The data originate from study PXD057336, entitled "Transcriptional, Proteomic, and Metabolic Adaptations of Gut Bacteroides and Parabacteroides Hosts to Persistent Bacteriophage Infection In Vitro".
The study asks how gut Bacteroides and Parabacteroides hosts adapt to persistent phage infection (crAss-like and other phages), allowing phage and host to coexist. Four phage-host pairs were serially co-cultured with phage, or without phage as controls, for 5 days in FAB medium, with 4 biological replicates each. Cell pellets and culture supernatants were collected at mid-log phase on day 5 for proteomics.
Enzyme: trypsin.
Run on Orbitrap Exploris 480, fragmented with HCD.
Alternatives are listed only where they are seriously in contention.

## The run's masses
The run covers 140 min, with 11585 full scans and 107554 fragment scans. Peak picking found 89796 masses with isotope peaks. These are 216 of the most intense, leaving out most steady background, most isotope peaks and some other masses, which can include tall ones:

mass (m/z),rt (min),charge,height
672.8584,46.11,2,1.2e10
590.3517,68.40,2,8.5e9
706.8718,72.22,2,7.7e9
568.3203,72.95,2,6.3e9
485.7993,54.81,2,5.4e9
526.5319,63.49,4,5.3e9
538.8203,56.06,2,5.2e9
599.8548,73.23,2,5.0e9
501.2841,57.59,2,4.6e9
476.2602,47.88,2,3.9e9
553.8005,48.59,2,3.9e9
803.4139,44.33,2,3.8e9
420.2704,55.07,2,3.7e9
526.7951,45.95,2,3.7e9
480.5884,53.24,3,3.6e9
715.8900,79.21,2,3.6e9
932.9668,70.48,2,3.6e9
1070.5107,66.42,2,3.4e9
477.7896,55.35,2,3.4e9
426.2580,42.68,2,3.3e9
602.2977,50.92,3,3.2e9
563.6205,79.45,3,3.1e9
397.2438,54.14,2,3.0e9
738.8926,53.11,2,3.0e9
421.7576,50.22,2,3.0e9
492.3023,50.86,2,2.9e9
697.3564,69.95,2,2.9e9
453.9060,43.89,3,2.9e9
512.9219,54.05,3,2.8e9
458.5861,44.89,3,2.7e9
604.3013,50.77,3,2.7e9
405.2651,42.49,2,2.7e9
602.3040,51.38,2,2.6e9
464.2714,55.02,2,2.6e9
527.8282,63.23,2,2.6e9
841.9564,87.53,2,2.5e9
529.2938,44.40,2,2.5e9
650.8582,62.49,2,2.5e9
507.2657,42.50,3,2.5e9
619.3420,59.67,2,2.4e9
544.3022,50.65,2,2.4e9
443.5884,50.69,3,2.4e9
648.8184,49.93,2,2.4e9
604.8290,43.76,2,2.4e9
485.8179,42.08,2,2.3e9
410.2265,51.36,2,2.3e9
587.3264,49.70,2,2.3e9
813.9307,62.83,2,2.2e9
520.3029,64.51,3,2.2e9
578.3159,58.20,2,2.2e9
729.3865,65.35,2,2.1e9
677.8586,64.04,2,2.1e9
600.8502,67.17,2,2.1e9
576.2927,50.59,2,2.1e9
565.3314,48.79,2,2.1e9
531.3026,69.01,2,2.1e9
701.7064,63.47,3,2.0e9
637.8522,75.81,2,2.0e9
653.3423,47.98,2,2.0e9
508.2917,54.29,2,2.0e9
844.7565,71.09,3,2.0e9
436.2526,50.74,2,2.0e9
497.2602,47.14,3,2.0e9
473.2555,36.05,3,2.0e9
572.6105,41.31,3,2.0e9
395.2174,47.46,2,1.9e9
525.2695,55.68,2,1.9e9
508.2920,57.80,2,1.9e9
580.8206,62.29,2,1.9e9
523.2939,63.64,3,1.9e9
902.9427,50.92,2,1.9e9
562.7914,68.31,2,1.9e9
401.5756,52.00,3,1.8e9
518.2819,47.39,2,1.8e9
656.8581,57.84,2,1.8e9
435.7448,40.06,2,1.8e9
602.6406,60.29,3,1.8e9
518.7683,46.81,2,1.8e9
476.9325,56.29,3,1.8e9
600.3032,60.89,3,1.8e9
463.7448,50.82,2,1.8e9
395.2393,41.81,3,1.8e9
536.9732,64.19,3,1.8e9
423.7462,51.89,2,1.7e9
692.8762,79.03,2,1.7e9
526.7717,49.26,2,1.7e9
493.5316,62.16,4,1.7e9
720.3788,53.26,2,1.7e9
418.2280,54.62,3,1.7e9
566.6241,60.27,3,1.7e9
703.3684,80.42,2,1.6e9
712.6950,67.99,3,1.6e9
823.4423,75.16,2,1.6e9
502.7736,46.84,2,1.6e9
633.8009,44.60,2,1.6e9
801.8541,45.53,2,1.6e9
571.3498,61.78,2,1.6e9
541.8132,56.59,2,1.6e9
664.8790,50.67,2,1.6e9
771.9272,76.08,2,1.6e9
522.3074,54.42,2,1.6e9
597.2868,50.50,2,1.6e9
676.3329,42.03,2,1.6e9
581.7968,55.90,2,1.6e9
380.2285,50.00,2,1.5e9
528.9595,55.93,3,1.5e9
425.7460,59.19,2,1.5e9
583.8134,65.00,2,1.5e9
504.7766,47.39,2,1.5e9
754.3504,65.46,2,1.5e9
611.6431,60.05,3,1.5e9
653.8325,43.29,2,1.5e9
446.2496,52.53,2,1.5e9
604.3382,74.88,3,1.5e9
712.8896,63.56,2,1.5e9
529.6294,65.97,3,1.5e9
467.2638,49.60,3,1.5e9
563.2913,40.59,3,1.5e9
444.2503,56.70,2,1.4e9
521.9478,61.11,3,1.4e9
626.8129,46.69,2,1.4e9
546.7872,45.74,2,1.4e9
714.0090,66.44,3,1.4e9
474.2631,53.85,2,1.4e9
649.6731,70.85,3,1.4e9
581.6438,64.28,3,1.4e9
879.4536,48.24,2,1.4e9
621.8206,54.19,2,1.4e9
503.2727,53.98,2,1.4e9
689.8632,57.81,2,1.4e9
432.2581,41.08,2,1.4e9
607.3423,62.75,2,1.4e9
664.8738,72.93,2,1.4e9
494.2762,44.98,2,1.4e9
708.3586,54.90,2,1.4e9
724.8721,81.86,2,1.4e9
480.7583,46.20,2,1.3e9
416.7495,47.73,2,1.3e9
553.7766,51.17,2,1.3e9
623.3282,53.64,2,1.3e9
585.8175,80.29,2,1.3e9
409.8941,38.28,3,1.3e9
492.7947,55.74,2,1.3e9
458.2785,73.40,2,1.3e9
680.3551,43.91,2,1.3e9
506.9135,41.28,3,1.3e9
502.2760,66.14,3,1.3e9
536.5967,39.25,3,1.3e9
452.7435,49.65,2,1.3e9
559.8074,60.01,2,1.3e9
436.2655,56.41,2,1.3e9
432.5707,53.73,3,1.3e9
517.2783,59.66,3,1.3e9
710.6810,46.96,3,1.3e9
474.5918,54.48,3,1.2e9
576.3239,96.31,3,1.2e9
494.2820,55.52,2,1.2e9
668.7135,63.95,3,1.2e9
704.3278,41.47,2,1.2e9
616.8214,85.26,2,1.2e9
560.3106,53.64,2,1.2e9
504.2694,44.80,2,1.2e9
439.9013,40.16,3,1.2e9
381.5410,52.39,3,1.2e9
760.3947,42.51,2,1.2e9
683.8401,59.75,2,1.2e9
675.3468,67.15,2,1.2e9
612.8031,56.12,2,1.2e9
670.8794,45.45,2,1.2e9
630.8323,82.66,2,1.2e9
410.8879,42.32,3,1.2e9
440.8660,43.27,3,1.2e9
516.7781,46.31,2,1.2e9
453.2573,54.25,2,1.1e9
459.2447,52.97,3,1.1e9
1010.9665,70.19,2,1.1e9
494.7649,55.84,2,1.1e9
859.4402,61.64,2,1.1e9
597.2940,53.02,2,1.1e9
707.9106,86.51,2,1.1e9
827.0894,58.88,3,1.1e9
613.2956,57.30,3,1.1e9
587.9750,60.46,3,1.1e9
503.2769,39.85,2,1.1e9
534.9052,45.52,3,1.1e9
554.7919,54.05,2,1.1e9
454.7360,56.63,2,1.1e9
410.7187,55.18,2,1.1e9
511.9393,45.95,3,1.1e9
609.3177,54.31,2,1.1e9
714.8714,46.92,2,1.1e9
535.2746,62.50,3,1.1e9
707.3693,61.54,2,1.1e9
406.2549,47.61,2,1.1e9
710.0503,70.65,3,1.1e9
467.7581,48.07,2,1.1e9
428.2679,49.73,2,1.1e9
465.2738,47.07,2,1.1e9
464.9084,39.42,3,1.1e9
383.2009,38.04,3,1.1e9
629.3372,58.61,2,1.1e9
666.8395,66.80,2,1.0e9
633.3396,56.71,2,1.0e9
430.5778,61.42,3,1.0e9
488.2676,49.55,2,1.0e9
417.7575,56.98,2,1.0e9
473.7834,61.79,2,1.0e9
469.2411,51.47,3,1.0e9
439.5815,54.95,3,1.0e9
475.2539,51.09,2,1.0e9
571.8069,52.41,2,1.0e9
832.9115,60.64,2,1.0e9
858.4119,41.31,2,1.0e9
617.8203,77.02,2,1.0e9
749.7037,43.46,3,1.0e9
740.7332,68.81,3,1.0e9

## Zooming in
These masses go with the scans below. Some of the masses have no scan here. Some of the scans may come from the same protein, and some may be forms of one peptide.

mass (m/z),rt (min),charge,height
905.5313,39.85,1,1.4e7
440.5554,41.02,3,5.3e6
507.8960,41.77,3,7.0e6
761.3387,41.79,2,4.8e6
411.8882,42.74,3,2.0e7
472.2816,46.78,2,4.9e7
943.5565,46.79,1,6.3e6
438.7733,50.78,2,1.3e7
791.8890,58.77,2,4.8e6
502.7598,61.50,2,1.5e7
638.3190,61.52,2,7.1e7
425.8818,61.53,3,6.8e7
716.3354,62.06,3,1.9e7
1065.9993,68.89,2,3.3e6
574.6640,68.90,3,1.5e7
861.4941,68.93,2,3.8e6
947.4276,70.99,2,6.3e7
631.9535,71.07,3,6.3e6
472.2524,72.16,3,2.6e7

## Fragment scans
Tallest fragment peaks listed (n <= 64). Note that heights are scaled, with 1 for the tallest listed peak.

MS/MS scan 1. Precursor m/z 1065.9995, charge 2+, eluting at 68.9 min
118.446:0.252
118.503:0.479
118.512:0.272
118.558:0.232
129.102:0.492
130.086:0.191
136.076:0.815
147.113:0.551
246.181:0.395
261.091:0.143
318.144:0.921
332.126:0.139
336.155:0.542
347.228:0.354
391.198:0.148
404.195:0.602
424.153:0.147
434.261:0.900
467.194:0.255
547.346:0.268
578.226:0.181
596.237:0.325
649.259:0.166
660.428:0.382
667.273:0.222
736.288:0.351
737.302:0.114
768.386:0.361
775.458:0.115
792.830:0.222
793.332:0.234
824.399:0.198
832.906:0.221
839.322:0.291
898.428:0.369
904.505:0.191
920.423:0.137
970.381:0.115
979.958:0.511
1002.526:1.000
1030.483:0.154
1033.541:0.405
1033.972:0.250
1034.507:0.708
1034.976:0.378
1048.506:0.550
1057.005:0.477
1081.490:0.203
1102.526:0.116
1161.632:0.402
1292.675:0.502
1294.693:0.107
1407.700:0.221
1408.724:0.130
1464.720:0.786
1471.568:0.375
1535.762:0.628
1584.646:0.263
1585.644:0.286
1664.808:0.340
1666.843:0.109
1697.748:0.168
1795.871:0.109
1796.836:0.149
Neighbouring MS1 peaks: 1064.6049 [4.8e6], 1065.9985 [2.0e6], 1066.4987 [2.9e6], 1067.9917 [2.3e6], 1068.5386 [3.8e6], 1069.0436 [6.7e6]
Interpretation: ATYMEAGDMKEEDIISTVK
Match probability: 99%
Matched peaks: y(1)+ = 147.113, y(2)+ = 246.181, y(3)+ = 347.228, y(4)+ = 434.261, y(5)+ = 547.346, y(6)+ = 660.428, y(7)+ = 775.458, y(8)+ = 904.505, y(9)+ = 1033.541, y(10)+ = 1161.632, y(11)+ = 1292.675, y(12)+ = 1407.700, y(13)+ = 1464.720, y(14)+ = 1535.762, y(14)++ = 768.386, y(15)+ = 1664.808, y(15)++ = 832.906, y(16)++ = 898.428, y(17)++ = 979.958, y(18)++ = 1030.483, b(3)+ = 336.155, b(4)+ = 467.194, b(5)+ = 596.237, b(6)+ = 667.273, b(8)+ = 839.322, b(13)+ = 1471.568, b(13)++ = 736.288, b(14)+ = 1584.646, b(14)++ = 792.830, b(15)+ = 1697.748, y(1)-H2O+ = 129.102, y(1)-NH3+ = 130.086, y(15)-NH3++ = 824.399, b(3)-H2O+ = 318.144, b(5)-H2O+ = 578.226, b(6)-H2O+ = 649.259, precursor-H2O++ = 1057.005, int(ME) = 261.091, int(MEA) = 332.126, int(YME) = 424.153, imm Y = 136.076, b(14)++ iso1 = 793.332, b(14)+ iso1 = 1585.644

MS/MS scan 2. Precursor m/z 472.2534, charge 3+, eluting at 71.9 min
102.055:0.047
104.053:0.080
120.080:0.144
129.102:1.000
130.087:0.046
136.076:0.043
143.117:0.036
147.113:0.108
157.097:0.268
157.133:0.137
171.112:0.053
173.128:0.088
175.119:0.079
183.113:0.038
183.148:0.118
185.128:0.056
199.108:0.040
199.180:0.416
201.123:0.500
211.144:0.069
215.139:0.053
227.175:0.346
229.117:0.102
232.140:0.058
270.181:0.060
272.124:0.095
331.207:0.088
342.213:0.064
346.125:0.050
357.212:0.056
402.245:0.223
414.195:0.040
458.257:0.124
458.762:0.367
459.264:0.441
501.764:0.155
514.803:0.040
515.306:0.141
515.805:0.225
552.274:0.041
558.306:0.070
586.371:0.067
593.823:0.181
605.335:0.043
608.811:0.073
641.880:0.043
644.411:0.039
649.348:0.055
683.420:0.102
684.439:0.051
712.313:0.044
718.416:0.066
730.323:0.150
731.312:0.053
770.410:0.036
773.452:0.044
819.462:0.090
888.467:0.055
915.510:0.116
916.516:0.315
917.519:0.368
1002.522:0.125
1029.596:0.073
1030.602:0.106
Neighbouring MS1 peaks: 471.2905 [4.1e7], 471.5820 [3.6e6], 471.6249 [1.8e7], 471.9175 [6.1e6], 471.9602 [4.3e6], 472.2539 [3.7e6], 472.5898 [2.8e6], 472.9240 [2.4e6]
Interpretation: DLAINDEIDKLR
Match probability: 99%
Matched peaks: y(1)+ = 175.119, y(5)+ = 644.411, y(6)+ = 773.452, y(8)+ = 1002.522, y(8)++ = 501.764, y(9)++ = 558.306, y(10)++ = 593.823, b(2)+ = 229.117, a(2)+ = 201.123, imm E = 102.055
Probable second peptide in the scan: VGDITEDPIAAVGR [z=3] - b(2)+ = 157.097, y(2)+ = 232.140, b(3)+ = 272.124, y(3)+ = 331.207, y(4)+ = 402.245, y(7)+ = 683.420, b(7)+ = 730.323

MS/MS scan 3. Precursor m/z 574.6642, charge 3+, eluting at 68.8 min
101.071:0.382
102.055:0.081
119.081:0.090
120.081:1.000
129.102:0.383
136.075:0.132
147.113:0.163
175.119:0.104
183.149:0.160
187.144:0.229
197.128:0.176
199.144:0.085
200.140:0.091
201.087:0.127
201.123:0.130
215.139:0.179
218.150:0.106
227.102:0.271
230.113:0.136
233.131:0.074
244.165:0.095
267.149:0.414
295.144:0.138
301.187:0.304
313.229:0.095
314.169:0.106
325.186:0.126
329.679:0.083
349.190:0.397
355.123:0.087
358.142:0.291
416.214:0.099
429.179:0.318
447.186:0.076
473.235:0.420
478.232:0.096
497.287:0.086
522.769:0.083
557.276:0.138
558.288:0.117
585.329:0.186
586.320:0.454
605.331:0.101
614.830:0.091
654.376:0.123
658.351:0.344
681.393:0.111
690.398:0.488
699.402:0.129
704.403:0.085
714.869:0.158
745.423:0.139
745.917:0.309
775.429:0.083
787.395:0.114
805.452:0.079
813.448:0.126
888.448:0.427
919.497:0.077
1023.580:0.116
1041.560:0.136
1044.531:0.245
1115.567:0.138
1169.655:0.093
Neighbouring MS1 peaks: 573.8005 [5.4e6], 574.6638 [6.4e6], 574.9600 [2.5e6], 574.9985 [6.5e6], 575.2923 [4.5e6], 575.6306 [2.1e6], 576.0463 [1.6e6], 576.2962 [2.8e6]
Interpretation: LTQPIKDINIIGN(+0.98)GPK
Match probability: 99%
Matched peaks: y(1)+ = 147.113, y(2)+ = 244.165, y(3)+ = 301.187, y(4)+ = 416.214, y(5)+ = 473.235, y(6)+ = 586.320, y(7)+ = 699.402, y(8)+ = 813.448, y(10)+ = 1041.560, y(11)+ = 1169.655, y(11)++ = 585.329, y(13)++ = 690.398, b(2)+ = 215.139, b(9)+ = 1023.580, y(1)-H2O+ = 129.102, y(13)-H2O++ = 681.393, y(14)-H2O++ = 745.423, y(14)-NH3++ = 745.917, b(2)-H2O+ = 197.128, b(3)-H2O+ = 325.186, a(2)+ = 187.144, imm Q = 101.071

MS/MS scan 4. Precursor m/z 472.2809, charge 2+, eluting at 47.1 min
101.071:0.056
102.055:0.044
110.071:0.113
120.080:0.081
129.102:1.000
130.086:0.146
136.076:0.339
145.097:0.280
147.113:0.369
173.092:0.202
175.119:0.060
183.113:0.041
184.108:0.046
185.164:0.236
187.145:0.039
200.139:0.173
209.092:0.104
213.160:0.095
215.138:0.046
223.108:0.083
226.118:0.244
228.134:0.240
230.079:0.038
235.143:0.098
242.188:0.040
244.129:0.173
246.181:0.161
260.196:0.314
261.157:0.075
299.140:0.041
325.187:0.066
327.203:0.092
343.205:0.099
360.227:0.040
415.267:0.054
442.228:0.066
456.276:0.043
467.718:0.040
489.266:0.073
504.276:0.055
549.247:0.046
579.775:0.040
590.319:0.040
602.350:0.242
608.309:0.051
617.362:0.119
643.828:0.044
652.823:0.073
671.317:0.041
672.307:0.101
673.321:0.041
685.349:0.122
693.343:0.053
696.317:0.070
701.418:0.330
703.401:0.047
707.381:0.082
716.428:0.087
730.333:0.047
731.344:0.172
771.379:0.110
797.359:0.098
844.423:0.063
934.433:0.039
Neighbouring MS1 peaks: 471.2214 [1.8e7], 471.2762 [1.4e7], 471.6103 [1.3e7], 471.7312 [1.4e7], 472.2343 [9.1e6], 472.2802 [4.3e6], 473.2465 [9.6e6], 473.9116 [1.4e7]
Interpretation: NIVKVENK
Match probability: 90%
Matched peaks: y(1)+ = 147.113, y(2)+ = 261.157, y(4)+ = 489.266, y(5)+ = 617.362, y(6)+ = 716.428, b(2)+ = 228.134, b(3)+ = 327.203, y(1)-H2O+ = 129.102, y(1)-NH3+ = 130.086, y(2)-NH3+ = 244.129, a(2)+ = 200.139, imm E = 102.055

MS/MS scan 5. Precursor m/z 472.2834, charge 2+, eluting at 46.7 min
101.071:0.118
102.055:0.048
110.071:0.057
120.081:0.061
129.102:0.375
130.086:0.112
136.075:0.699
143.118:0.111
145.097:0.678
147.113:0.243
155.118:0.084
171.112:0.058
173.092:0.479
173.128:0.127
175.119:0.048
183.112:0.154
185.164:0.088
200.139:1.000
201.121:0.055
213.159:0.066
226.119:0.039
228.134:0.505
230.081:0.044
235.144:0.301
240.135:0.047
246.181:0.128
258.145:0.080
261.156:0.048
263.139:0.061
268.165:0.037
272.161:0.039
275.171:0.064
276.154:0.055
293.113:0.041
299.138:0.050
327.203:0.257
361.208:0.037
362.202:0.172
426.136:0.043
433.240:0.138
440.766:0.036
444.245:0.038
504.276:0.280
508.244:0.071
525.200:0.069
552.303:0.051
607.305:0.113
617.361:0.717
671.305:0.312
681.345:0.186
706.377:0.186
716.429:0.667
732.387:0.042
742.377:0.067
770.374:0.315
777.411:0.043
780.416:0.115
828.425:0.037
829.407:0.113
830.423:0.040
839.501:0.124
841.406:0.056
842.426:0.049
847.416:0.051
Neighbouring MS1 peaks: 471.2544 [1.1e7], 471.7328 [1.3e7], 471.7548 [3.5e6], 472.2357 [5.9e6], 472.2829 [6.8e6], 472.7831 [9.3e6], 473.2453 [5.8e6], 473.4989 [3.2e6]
Interpretation: NLVLAASQK
Match probability: 99%
Matched peaks: y(1)+ = 147.113, y(2)+ = 275.171, y(3)+ = 362.202, y(4)+ = 433.240, y(5)+ = 504.276, y(6)+ = 617.361, y(7)+ = 716.429, b(2)+ = 228.134, b(3)+ = 327.203, y(1)-H2O+ = 129.102, y(1)-NH3+ = 130.086, y(2)-NH3+ = 258.145, a(2)+ = 200.139, int(LV-CO) = 185.164, int(LV) = 213.159, imm Q = 101.071
Probable second peptide in the scan: TAVYM(+15.99)DVK [z=2] - b(2)+ = 173.092, y(2)+ = 246.181, b(3)+ = 272.161, y(3)+ = 361.208, y(4)+ = 508.244, y(5)+ = 671.305, y(6)+ = 770.374, y(7)+ = 841.406

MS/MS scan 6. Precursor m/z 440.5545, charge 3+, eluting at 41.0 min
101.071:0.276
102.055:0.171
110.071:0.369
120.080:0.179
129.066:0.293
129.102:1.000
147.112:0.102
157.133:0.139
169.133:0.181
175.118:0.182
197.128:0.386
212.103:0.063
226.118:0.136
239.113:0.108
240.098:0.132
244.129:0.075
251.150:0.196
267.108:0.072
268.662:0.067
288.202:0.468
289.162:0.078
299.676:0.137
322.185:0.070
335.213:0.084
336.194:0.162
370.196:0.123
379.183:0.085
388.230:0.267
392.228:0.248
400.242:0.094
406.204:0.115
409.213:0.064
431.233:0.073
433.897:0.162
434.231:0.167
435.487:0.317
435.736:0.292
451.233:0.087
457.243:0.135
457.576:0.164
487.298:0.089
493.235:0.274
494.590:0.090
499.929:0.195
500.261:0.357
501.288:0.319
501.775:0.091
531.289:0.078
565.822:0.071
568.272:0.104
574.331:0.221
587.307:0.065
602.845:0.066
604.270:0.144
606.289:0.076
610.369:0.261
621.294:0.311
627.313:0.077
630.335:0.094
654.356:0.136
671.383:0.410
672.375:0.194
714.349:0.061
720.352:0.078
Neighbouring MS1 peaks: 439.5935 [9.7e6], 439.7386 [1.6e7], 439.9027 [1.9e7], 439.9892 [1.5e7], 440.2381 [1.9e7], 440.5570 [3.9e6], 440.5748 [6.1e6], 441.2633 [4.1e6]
Interpretation: AIHEIEDDLHK
Match probability: 90%
Matched peaks: y(1)+ = 147.112, y(5)+ = 627.313, y(9)++ = 568.272, y(9)+++ = 379.183, b(3)+ = 322.185, b(4)+ = 451.233, b(4)++ = 226.118, y(1)-H2O+ = 129.102, a(2)+ = 157.133, imm E = 102.055, imm H = 110.071
Probable second peptide in the scan: QQFDKPSVVNR [z=3] - y(1)+ = 175.118, y(2)+ = 289.162, y(3)+ = 388.230, y(4)+ = 487.298, y(5)+ = 574.331, y(6)+ = 671.383

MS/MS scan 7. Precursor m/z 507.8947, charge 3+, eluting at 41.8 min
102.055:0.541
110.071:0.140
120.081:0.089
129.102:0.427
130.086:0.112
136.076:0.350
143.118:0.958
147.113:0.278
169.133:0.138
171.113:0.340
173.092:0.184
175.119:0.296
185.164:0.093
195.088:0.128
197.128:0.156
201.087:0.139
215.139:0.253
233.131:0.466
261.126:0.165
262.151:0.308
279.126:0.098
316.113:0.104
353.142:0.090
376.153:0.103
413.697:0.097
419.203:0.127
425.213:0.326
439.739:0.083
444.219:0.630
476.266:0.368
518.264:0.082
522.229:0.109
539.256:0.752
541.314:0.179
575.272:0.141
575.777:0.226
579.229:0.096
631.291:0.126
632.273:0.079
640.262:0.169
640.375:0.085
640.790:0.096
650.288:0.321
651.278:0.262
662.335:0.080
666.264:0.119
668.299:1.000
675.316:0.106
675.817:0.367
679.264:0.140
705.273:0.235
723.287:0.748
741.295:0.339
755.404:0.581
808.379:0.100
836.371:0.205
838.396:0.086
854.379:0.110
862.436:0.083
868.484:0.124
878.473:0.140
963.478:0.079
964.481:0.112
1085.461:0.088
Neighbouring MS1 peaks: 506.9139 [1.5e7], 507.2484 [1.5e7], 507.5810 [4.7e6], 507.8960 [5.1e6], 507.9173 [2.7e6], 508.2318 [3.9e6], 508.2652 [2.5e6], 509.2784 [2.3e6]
Interpretation: ELGHC(+57.02)SGIENYSR
Match probability: 99%
Matched peaks: y(1)+ = 175.119, y(2)+ = 262.151, y(3)+ = 425.213, y(4)+ = 539.256, y(5)+ = 668.299, y(7)+ = 838.396, y(9)+ = 1085.461, b(7)+ = 741.295, b(8)+ = 854.379, y(4)-NH3+ = 522.229, y(4)-H2O++ = 261.126, y(5)-H2O+ = 650.288, y(5)-NH3+ = 651.278, b(4)-H2O+ = 419.203, b(5)-H2O+ = 579.229, b(6)-H2O+ = 666.264, b(7)-H2O+ = 723.287, b(8)-H2O+ = 836.371, a(1)+ = 102.055, a(2)+ = 215.139, int(LG-CO) = 143.118, int(LG) = 171.113, int(GH) = 195.088, imm H = 110.071, imm Y = 136.076

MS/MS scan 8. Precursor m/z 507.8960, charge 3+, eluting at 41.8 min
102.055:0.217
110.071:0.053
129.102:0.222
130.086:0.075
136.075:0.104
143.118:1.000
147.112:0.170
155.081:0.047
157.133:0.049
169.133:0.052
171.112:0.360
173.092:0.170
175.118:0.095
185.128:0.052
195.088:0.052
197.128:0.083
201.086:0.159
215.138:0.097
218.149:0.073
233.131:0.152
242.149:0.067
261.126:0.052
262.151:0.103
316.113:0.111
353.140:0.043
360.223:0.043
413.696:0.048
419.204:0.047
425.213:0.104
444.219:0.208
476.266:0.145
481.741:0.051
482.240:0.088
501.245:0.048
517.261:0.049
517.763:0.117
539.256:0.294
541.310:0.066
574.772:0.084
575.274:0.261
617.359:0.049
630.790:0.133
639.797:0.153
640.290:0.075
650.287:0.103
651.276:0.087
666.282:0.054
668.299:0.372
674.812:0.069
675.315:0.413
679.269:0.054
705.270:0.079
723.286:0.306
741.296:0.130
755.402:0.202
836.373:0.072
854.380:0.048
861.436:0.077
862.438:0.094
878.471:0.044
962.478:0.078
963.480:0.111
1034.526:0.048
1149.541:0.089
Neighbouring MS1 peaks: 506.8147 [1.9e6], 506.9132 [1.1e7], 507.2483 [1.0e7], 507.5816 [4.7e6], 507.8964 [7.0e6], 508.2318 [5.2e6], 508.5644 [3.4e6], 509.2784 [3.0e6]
The same precursor as scan 7 and at about the same time. Shared peaks include scan 7's b(7)+, b(8)+, y(1)+, y(2)+, y(3)+, y(4)+ and y(5)+.
Interpretation: ELGHC(+57.02)SGIENYSR
Match probability: 99%
Matched peaks: y(1)+ = 175.118, y(2)+ = 262.151, y(3)+ = 425.213, y(4)+ = 539.256, y(5)+ = 668.299, b(7)+ = 741.296, b(8)+ = 854.380, y(4)-H2O++ = 261.126, y(5)-H2O+ = 650.287, y(5)-NH3+ = 651.276, b(4)-H2O+ = 419.204, b(7)-H2O+ = 723.286, b(8)-H2O+ = 836.373, a(1)+ = 102.055, a(2)+ = 215.138, imm H = 110.071, imm Y = 136.075
Probable second peptide in the scan: GLAEDATDEEKAAAK [z=3] - y(1)+ = 147.112, b(2)+ = 171.112, y(2)+ = 218.149, b(3)+ = 242.149, y(4)+ = 360.223, y(6)+ = 617.359, y(9)+ = 962.478

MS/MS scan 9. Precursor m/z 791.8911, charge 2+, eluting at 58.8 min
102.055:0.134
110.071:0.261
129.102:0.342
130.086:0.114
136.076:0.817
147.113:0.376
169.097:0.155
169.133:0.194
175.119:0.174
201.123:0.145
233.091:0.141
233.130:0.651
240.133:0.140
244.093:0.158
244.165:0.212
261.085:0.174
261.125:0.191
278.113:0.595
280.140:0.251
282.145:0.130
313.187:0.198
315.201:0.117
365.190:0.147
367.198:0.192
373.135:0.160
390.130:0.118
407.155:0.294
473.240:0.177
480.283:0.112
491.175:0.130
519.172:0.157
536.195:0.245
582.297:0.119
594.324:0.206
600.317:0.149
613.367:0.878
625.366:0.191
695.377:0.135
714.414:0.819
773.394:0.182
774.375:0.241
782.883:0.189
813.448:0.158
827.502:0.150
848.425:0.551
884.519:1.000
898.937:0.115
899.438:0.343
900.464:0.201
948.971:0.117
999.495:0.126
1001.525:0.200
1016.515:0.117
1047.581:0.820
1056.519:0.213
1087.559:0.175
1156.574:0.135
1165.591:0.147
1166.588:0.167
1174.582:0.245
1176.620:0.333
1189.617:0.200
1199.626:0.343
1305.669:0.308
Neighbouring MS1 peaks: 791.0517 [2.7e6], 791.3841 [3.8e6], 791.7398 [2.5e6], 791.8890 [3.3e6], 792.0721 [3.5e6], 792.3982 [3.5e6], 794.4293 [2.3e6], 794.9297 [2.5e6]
Interpretation: YNEEYGITPQQIK
Match probability: 99%
Matched peaks: y(1)+ = 147.113, y(5)+ = 613.367, y(6)+ = 714.414, y(7)+ = 827.502, y(8)+ = 884.519, y(9)+ = 1047.581, y(10)+ = 1176.620, y(11)+ = 1305.669, b(2)+ = 278.113, b(3)+ = 407.155, b(4)+ = 536.195, y(1)-H2O+ = 129.102, y(1)-NH3+ = 130.086, b(2)-NH3+ = 261.085, b(3)-NH3+ = 390.130, b(4)-NH3+ = 519.172, precursor-H2O++ = 782.883, int(NE) = 244.093, int(NEE) = 373.135, imm E = 102.055, imm Y = 136.076

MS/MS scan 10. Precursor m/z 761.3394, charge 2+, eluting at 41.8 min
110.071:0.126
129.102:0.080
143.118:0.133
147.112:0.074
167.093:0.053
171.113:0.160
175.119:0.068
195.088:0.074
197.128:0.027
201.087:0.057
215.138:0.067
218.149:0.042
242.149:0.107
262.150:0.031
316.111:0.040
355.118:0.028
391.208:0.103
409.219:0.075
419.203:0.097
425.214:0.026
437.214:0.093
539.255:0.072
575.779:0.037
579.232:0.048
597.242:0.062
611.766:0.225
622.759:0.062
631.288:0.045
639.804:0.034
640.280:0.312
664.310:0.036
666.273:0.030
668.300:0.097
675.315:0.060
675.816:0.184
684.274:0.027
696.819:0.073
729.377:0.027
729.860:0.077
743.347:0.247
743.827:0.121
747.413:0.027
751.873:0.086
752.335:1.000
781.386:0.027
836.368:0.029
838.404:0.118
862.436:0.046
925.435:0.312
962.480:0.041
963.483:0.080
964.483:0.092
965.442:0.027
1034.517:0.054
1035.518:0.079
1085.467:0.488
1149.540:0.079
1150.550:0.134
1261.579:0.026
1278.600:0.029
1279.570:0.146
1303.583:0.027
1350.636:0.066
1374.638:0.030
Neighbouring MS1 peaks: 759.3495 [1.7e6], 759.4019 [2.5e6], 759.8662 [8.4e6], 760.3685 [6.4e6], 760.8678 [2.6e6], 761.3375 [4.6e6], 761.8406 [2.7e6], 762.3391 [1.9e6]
Same neutral mass as scan 8, in a different charge state and at about the same time. The peaks in common include scan 8's y(1)+, y(2)+, y(3)+, y(4)+ and y(5)+.
Interpretation: ELGHC(+57.02)SGIENYSR
Match probability: 99%
Matched peaks: y(1)+ = 175.119, y(2)+ = 262.150, y(3)+ = 425.214, y(4)+ = 539.255, y(5)+ = 668.300, y(6)+ = 781.386, y(7)+ = 838.404, y(8)+ = 925.435, y(9)+ = 1085.467, y(10)++ = 611.766, y(11)++ = 640.280, y(12)++ = 696.819, b(4)+ = 437.214, b(5)+ = 597.242, b(6)+ = 684.274, b(4)-H2O+ = 419.203, b(5)-H2O+ = 579.232, b(8)-H2O+ = 836.368, a(2)+ = 215.138, a(4)+ = 409.219, precursor-H2O++ = 752.335, int(LG-CO) = 143.118, int(GH-CO) = 167.093, int(LG) = 171.113, int(GH) = 195.088, int(GHC(+57.02)) = 355.118, imm H = 110.071

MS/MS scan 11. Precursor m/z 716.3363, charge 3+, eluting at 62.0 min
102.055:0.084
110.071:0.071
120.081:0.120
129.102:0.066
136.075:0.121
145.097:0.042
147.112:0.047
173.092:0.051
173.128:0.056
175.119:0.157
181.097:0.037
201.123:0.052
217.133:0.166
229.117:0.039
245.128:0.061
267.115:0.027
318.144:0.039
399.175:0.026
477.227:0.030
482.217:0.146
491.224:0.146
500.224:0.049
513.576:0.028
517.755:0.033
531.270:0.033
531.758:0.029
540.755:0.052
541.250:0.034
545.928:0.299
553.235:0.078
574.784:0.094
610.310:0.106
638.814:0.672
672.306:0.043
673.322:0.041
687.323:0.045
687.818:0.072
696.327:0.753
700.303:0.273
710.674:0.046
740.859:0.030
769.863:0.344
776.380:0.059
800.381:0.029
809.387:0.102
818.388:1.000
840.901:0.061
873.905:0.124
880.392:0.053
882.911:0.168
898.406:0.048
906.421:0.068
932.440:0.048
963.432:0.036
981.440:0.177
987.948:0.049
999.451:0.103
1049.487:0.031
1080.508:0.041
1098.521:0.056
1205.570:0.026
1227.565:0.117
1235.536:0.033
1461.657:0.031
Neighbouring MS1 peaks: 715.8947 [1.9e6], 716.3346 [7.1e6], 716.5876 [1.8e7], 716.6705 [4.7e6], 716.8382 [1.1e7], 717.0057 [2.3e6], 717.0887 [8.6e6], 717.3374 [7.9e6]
Against scan 1, the neutral mass is about 16.00 Da heavier. The peaks in common include scan 1's y(1)+. Shifted by that mass, divided by the ion's charge: scan 1's y(14)++ to 776.380, y(15)++ to 840.901, y(16)++ to 906.421, y(17)++ to 987.948.
Interpretation: ATYMEAGDM(+15.99)KEEDIISTVK
Match probability: 90%
Matched peaks: y(1)+ = 147.112, y(13)++ = 740.859, y(14)++ = 776.380, y(15)++ = 840.901, y(16)++ = 906.421, y(17)++ = 987.948, b(2)+ = 173.092, y(1)-H2O+ = 129.102, b(3)-H2O+ = 318.144, a(2)+ = 145.097, imm E = 102.055, imm Y = 136.075

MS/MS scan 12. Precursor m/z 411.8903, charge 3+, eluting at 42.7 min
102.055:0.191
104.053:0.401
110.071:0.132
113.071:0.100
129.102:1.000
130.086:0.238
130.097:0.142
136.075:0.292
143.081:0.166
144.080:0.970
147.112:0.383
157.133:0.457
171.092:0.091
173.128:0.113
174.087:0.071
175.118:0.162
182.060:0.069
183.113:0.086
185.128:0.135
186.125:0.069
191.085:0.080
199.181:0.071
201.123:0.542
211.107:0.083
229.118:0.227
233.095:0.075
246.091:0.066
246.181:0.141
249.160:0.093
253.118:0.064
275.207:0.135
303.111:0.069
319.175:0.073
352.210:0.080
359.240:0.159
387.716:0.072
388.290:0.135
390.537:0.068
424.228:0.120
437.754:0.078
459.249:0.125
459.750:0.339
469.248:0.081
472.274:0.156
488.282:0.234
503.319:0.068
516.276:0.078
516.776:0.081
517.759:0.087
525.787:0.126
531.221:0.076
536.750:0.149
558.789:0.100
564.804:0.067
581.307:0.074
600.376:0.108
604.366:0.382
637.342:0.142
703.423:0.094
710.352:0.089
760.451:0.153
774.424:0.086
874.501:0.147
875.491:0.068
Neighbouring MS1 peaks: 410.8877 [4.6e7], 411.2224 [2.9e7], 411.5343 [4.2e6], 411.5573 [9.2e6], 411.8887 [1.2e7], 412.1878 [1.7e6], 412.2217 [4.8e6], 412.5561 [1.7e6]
Interpretation: VEMNGVTDIKK
Match probability: 99%
Matched peaks: y(1)+ = 147.112, y(2)+ = 275.207, y(3)+ = 388.290, y(4)+ = 503.319, y(5)+ = 604.366, y(6)+ = 703.423, y(7)+ = 760.451, y(8)+ = 874.501, y(8)++ = 437.754, b(2)+ = 229.118, b(5)+ = 531.221, y(1)-H2O+ = 129.102, y(1)-NH3+ = 130.086, y(10)-H2O++ = 558.789, b(2)-H2O+ = 211.107, a(2)+ = 201.123, int(MNG) = 303.111, imm E = 102.055, imm M = 104.053

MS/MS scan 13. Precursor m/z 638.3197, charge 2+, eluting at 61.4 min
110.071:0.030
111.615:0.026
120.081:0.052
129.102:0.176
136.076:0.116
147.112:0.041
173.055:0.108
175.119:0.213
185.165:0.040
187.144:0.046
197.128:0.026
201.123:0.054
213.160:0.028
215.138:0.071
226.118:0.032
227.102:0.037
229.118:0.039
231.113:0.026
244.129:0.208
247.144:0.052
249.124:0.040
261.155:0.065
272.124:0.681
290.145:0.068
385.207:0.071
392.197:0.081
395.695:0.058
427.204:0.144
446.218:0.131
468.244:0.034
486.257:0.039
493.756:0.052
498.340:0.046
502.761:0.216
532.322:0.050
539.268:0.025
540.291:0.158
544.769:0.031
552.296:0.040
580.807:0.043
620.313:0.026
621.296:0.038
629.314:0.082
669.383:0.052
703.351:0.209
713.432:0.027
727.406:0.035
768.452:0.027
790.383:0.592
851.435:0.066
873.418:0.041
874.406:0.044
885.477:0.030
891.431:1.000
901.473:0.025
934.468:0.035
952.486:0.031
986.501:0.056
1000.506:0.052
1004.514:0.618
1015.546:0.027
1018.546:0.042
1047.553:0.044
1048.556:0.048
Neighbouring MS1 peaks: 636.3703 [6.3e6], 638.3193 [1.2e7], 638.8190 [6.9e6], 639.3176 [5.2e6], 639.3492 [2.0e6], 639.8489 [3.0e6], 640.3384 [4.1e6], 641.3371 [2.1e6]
Interpretation: DGVLTSYLHDR
Match probability: 99%
Matched peaks: y(1)+ = 175.119, y(2)+ = 290.145, y(3)+ = 427.204, y(4)+ = 540.291, y(5)+ = 703.351, y(6)+ = 790.383, y(6)++ = 395.695, y(7)+ = 891.431, y(7)++ = 446.218, y(8)+ = 1004.514, y(8)++ = 502.761, y(9)++ = 552.296, y(10)++ = 580.807, b(2)+ = 173.055, b(3)+ = 272.124, b(4)+ = 385.207, b(5)+ = 486.257, b(9)+ = 986.501, y(7)-H2O+ = 873.418, y(7)-NH3+ = 874.406, b(5)-H2O+ = 468.244, a(3)+ = 244.129, precursor-H2O++ = 629.314, int(VL-CO) = 185.165, int(LT-CO) = 187.144, int(LT-H2O) = 197.128, int(VL) = 213.160, int(LT) = 215.138, imm H = 110.071, imm Y = 136.076

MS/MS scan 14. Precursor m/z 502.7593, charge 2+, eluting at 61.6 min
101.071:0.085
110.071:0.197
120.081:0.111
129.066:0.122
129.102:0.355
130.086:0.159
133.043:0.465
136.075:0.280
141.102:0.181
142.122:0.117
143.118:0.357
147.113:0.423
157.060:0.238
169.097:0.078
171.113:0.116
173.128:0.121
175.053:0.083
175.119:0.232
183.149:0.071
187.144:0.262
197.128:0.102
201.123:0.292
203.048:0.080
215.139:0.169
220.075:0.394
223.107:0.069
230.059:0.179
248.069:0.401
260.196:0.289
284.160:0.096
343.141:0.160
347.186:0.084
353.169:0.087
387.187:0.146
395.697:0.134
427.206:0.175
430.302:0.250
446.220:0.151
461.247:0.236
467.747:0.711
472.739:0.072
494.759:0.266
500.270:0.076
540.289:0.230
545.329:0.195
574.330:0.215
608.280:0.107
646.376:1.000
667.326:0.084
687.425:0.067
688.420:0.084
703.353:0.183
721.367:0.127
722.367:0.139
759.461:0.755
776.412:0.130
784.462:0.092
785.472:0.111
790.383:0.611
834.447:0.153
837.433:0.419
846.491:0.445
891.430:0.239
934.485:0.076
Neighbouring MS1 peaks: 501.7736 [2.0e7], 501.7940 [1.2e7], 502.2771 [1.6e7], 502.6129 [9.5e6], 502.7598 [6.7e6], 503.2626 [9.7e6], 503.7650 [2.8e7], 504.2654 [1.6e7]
Relative to scan 13, the neutral mass is about 271.12 Da lighter. The two peak together, so the shorter may have broken off the longer in the ion source. Recurring here: that scan's y(1)+, y(3)+, y(4)+, y(5)+, y(6)+, y(6)++, y(7)+ and y(7)++. Moved by the same mass: scan 13's b(5)+ to 215.139 (b(2)+ here).
Interpretation: LTSYLHDR
Match probability: 99%
Matched peaks: y(1)+ = 175.119, y(3)+ = 427.206, y(4)+ = 540.289, y(5)+ = 703.353, y(6)+ = 790.383, y(6)++ = 395.697, y(7)+ = 891.430, y(7)++ = 446.220, b(2)+ = 215.139, b(2)-H2O+ = 197.128, b(3)-H2O+ = 284.160, a(2)+ = 187.144, imm H = 110.071, imm Y = 136.075

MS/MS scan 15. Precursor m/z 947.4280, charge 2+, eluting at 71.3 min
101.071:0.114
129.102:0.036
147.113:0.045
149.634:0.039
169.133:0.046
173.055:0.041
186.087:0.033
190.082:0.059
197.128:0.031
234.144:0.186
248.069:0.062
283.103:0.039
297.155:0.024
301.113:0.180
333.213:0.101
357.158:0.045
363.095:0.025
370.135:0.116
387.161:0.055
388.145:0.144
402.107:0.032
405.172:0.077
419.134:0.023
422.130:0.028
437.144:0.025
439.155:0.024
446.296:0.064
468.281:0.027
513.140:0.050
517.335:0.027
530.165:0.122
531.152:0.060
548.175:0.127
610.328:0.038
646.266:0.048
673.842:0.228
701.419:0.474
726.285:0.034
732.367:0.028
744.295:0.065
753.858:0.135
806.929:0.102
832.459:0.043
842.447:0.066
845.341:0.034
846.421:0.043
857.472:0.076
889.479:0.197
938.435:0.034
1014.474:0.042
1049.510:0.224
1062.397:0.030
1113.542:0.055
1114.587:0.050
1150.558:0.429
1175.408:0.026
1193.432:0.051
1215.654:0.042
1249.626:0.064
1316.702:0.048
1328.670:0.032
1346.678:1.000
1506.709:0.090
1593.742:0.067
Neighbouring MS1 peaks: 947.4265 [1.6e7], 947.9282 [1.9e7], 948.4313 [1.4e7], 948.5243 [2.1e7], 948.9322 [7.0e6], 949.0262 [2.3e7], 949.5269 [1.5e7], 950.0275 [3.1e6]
Interpretation: DGQSC(+57.02)PVTC(+57.02)GMPSALVSK
Match probability: 99%
Matched peaks: y(1)+ = 147.113, y(2)+ = 234.144, y(3)+ = 333.213, y(4)+ = 446.296, y(5)+ = 517.335, y(7)+ = 701.419, y(8)+ = 832.459, y(9)+ = 889.479, y(10)+ = 1049.510, y(11)+ = 1150.558, y(12)+ = 1249.626, y(13)+ = 1346.678, y(13)++ = 673.842, y(14)+ = 1506.709, y(14)++ = 753.858, y(15)+ = 1593.742, b(2)+ = 173.055, b(3)+ = 301.113, b(4)+ = 388.145, b(5)+ = 548.175, b(7)+ = 744.295, b(8)+ = 845.341, b(10)+ = 1062.397, b(11)+ = 1193.432, y(1)-H2O+ = 129.102, y(13)-H2O+ = 1328.670, b(3)-H2O+ = 283.103, b(4)-H2O+ = 370.135, b(5)-H2O+ = 530.165, b(5)-NH3+ = 531.152, b(7)-H2O+ = 726.285, int(PV-CO) = 169.133, int(GQ) = 186.087, int(PV) = 197.128, int(SC(+57.02)) = 248.069, int(C(+57.02)PV) = 357.158, int(PSALV) = 468.281, int(PVTC(+57.02)GM) = 646.266, imm Q = 101.071

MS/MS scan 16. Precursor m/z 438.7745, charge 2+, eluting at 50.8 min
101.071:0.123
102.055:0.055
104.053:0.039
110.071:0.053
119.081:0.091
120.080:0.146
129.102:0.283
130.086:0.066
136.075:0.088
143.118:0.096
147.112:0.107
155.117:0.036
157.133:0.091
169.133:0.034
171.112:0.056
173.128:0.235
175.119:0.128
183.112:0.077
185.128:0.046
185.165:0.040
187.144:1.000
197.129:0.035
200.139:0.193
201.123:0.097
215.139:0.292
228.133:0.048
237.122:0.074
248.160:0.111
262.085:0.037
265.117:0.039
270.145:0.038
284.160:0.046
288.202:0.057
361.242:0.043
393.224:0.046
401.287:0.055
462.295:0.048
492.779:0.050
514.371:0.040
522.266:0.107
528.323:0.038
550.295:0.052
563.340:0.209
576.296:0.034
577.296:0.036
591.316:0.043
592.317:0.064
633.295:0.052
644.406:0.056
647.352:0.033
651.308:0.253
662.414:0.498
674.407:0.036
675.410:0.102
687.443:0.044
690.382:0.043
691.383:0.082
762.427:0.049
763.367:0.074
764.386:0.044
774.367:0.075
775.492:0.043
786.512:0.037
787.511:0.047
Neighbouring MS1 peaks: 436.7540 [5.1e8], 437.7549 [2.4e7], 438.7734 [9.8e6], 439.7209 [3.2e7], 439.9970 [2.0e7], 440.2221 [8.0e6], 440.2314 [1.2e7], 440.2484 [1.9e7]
Interpretation: TLVTTLTK
Match probability: 99%
Matched peaks: y(1)+ = 147.112, y(2)+ = 248.160, y(3)+ = 361.242, y(4)+ = 462.295, y(5)+ = 563.340, y(6)+ = 662.414, y(7)+ = 775.492, b(2)+ = 215.139, y(1)-H2O+ = 129.102, y(1)-NH3+ = 130.086, b(2)-H2O+ = 197.129, a(2)+ = 187.144

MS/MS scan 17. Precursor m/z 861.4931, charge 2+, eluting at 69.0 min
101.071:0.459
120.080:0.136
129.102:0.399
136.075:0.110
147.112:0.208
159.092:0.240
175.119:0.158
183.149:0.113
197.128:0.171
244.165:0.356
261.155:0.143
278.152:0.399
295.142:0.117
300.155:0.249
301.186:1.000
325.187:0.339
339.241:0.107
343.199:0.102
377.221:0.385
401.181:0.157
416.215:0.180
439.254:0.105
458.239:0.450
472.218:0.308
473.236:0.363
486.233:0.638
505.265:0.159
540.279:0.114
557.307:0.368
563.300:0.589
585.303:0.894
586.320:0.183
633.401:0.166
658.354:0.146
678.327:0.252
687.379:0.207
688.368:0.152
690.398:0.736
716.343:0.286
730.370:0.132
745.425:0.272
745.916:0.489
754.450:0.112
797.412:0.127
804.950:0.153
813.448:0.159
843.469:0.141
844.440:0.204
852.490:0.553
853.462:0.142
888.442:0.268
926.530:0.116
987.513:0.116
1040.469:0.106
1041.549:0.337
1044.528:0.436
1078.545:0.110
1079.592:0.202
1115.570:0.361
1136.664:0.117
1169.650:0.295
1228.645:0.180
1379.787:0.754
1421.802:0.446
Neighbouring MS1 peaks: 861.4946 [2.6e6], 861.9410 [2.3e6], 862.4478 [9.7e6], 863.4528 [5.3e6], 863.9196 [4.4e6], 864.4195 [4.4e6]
Same neutral mass as scan 3, at another charge and at about the same time. Recurring here: that scan's y(3)+, y(4)+, y(5)+, y(6)+, y(8)+, y(10)+, y(11)+ and y(13)++.
Interpretation: LTQPIKDINIIGN(+0.98)GPK
Match probability: 99%
Matched peaks: y(1)+ = 147.112, y(2)+ = 244.165, y(3)+ = 301.186, y(4)+ = 416.215, y(5)+ = 473.236, y(6)+ = 586.320, y(8)+ = 813.448, y(9)+ = 926.530, y(10)+ = 1041.549, y(11)+ = 1169.650, y(13)+ = 1379.787, y(13)++ = 690.398, y(15)++ = 804.950, b(3)+ = 343.199, b(10)+ = 1136.664, b(13)+ = 1421.802, y(1)-H2O+ = 129.102, y(14)-H2O++ = 745.425, y(14)-NH3++ = 745.916, b(2)-H2O+ = 197.128, b(3)-H2O+ = 325.187, precursor-H2O++ = 852.490, int(PIK) = 339.241, imm Q = 101.071

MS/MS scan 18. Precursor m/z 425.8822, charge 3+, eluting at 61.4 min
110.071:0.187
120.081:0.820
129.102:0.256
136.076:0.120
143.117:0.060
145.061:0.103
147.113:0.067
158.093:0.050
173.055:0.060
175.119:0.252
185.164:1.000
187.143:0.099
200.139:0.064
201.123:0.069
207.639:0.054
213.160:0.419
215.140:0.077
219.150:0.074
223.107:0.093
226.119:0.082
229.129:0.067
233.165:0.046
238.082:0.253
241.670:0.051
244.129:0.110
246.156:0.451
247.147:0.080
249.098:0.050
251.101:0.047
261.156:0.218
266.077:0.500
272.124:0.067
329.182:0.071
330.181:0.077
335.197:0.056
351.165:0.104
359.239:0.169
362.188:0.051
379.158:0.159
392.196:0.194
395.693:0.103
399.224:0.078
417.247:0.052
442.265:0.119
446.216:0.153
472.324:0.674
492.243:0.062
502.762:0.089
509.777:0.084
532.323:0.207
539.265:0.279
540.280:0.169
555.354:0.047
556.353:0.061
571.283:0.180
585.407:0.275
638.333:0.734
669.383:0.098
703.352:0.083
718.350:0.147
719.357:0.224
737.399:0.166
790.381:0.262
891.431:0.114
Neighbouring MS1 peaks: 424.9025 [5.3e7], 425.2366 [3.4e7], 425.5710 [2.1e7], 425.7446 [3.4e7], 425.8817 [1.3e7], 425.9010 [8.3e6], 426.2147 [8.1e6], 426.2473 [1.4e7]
The same neutral mass as scan 13, in a different charge state and at about the same time. Recurring here: that scan's y(1)+, y(4)+, y(5)+, y(6)+, y(6)++, y(7)+, y(7)++ and y(8)++.
Interpretation: DGVLTSYLHDR
Match probability: 99%
Matched peaks: y(1)+ = 175.119, y(4)+ = 540.280, y(5)+ = 703.352, y(6)+ = 790.381, y(6)++ = 395.693, y(7)+ = 891.431, y(7)++ = 446.216, y(8)++ = 502.762, b(2)+ = 173.055, b(3)+ = 272.124, y(1)-NH3+ = 158.093, b(7)-H2O+ = 718.350, a(2)+ = 145.061, a(3)+ = 244.129, imm H = 110.071, imm Y = 136.076
Probable second peptide in the scan: LVVFMNK [z=2] - y(1)+ = 147.113, b(2)+ = 213.160, y(2)+ = 261.156, y(3)+ = 392.196, y(4)+ = 539.265, y(5)+ = 638.333, y(6)+ = 737.399

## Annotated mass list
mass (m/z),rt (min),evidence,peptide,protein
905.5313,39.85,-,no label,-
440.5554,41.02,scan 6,AIHEIEDDLHK,uvrB
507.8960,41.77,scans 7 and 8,ELGHC(+57.02)SGIENYSR,uvrB
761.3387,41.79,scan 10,ELGHC(+57.02)SGIENYSR,uvrB
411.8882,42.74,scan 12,VEMNGVTDIKK,Uncharacterized protein (A0A415LY03)
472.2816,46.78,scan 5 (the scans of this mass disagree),NLVLAASQK,Uncharacterized protein (A0A415LY03)
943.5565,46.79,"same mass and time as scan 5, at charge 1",NLVLAASQK,Uncharacterized protein (A0A415LY03)
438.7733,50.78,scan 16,TLVTTLTK,uvrB
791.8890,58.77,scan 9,YNEEYGITPQQIK,uvrB
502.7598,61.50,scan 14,LTSYLHDR,TldD/PmbA family protein (A0A3E4KWP1)
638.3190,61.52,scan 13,DGVLTSYLHDR,TldD/PmbA family protein (A0A3E4KWP1)
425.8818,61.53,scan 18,DGVLTSYLHDR,TldD/PmbA family protein (A0A3E4KWP1)
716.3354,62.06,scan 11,ATYMEAGDM(+15.99)KEEDIISTVK,TldD/PmbA family protein (A0A3E4KWP1)
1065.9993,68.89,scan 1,ATYMEAGDMKEEDIISTVK,TldD/PmbA family protein (A0A3E4KWP1)
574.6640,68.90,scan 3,LTQPIKDINIIGN(+0.98)GPK,TldD/PmbA family protein (A0A3E4KWP1)
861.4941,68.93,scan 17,LTQPIKDINIIGN(+0.98)GPK,TldD/PmbA family protein (A0A3E4KWP1)
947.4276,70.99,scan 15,DGQSC(+57.02)PVTC(+57.02)GMPSALVSK,TldD/PmbA family protein (A0A3E4KWP1)
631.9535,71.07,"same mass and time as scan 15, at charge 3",DGQSC(+57.02)PVTC(+57.02)GMPSALVSK,TldD/PmbA family protein (A0A3E4KWP1)
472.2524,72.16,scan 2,DLAINDEIDKLR,uvrB

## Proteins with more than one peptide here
- Scans 1, 3, 11, 13, 14, 15, 17 and 18: 5 peptides of TldD/PmbA family protein (DWX27_19770, A0A3E4KWP1, Bacteroides intestinalis). These scans cover residues 357-367, 396-414, 449-464 and 488-505 of its 512 residues.
- Scans 2, 6, 7, 8, 9, 10 and 16: 5 peptides of UvrABC system protein B (uvrB, A0AB37MAS1, Bacteroides intestinalis). These scans cover residues 111-122, 258-268, 298-310, 448-455 and 577-589 of its 682 residues.
- Scans 5 and 12: 2 peptides of Uncharacterized protein (DW011_16670, A0A415LY03, Bacteroides thetaiotaomicron). These scans cover residues 6-25 of its 152 residues.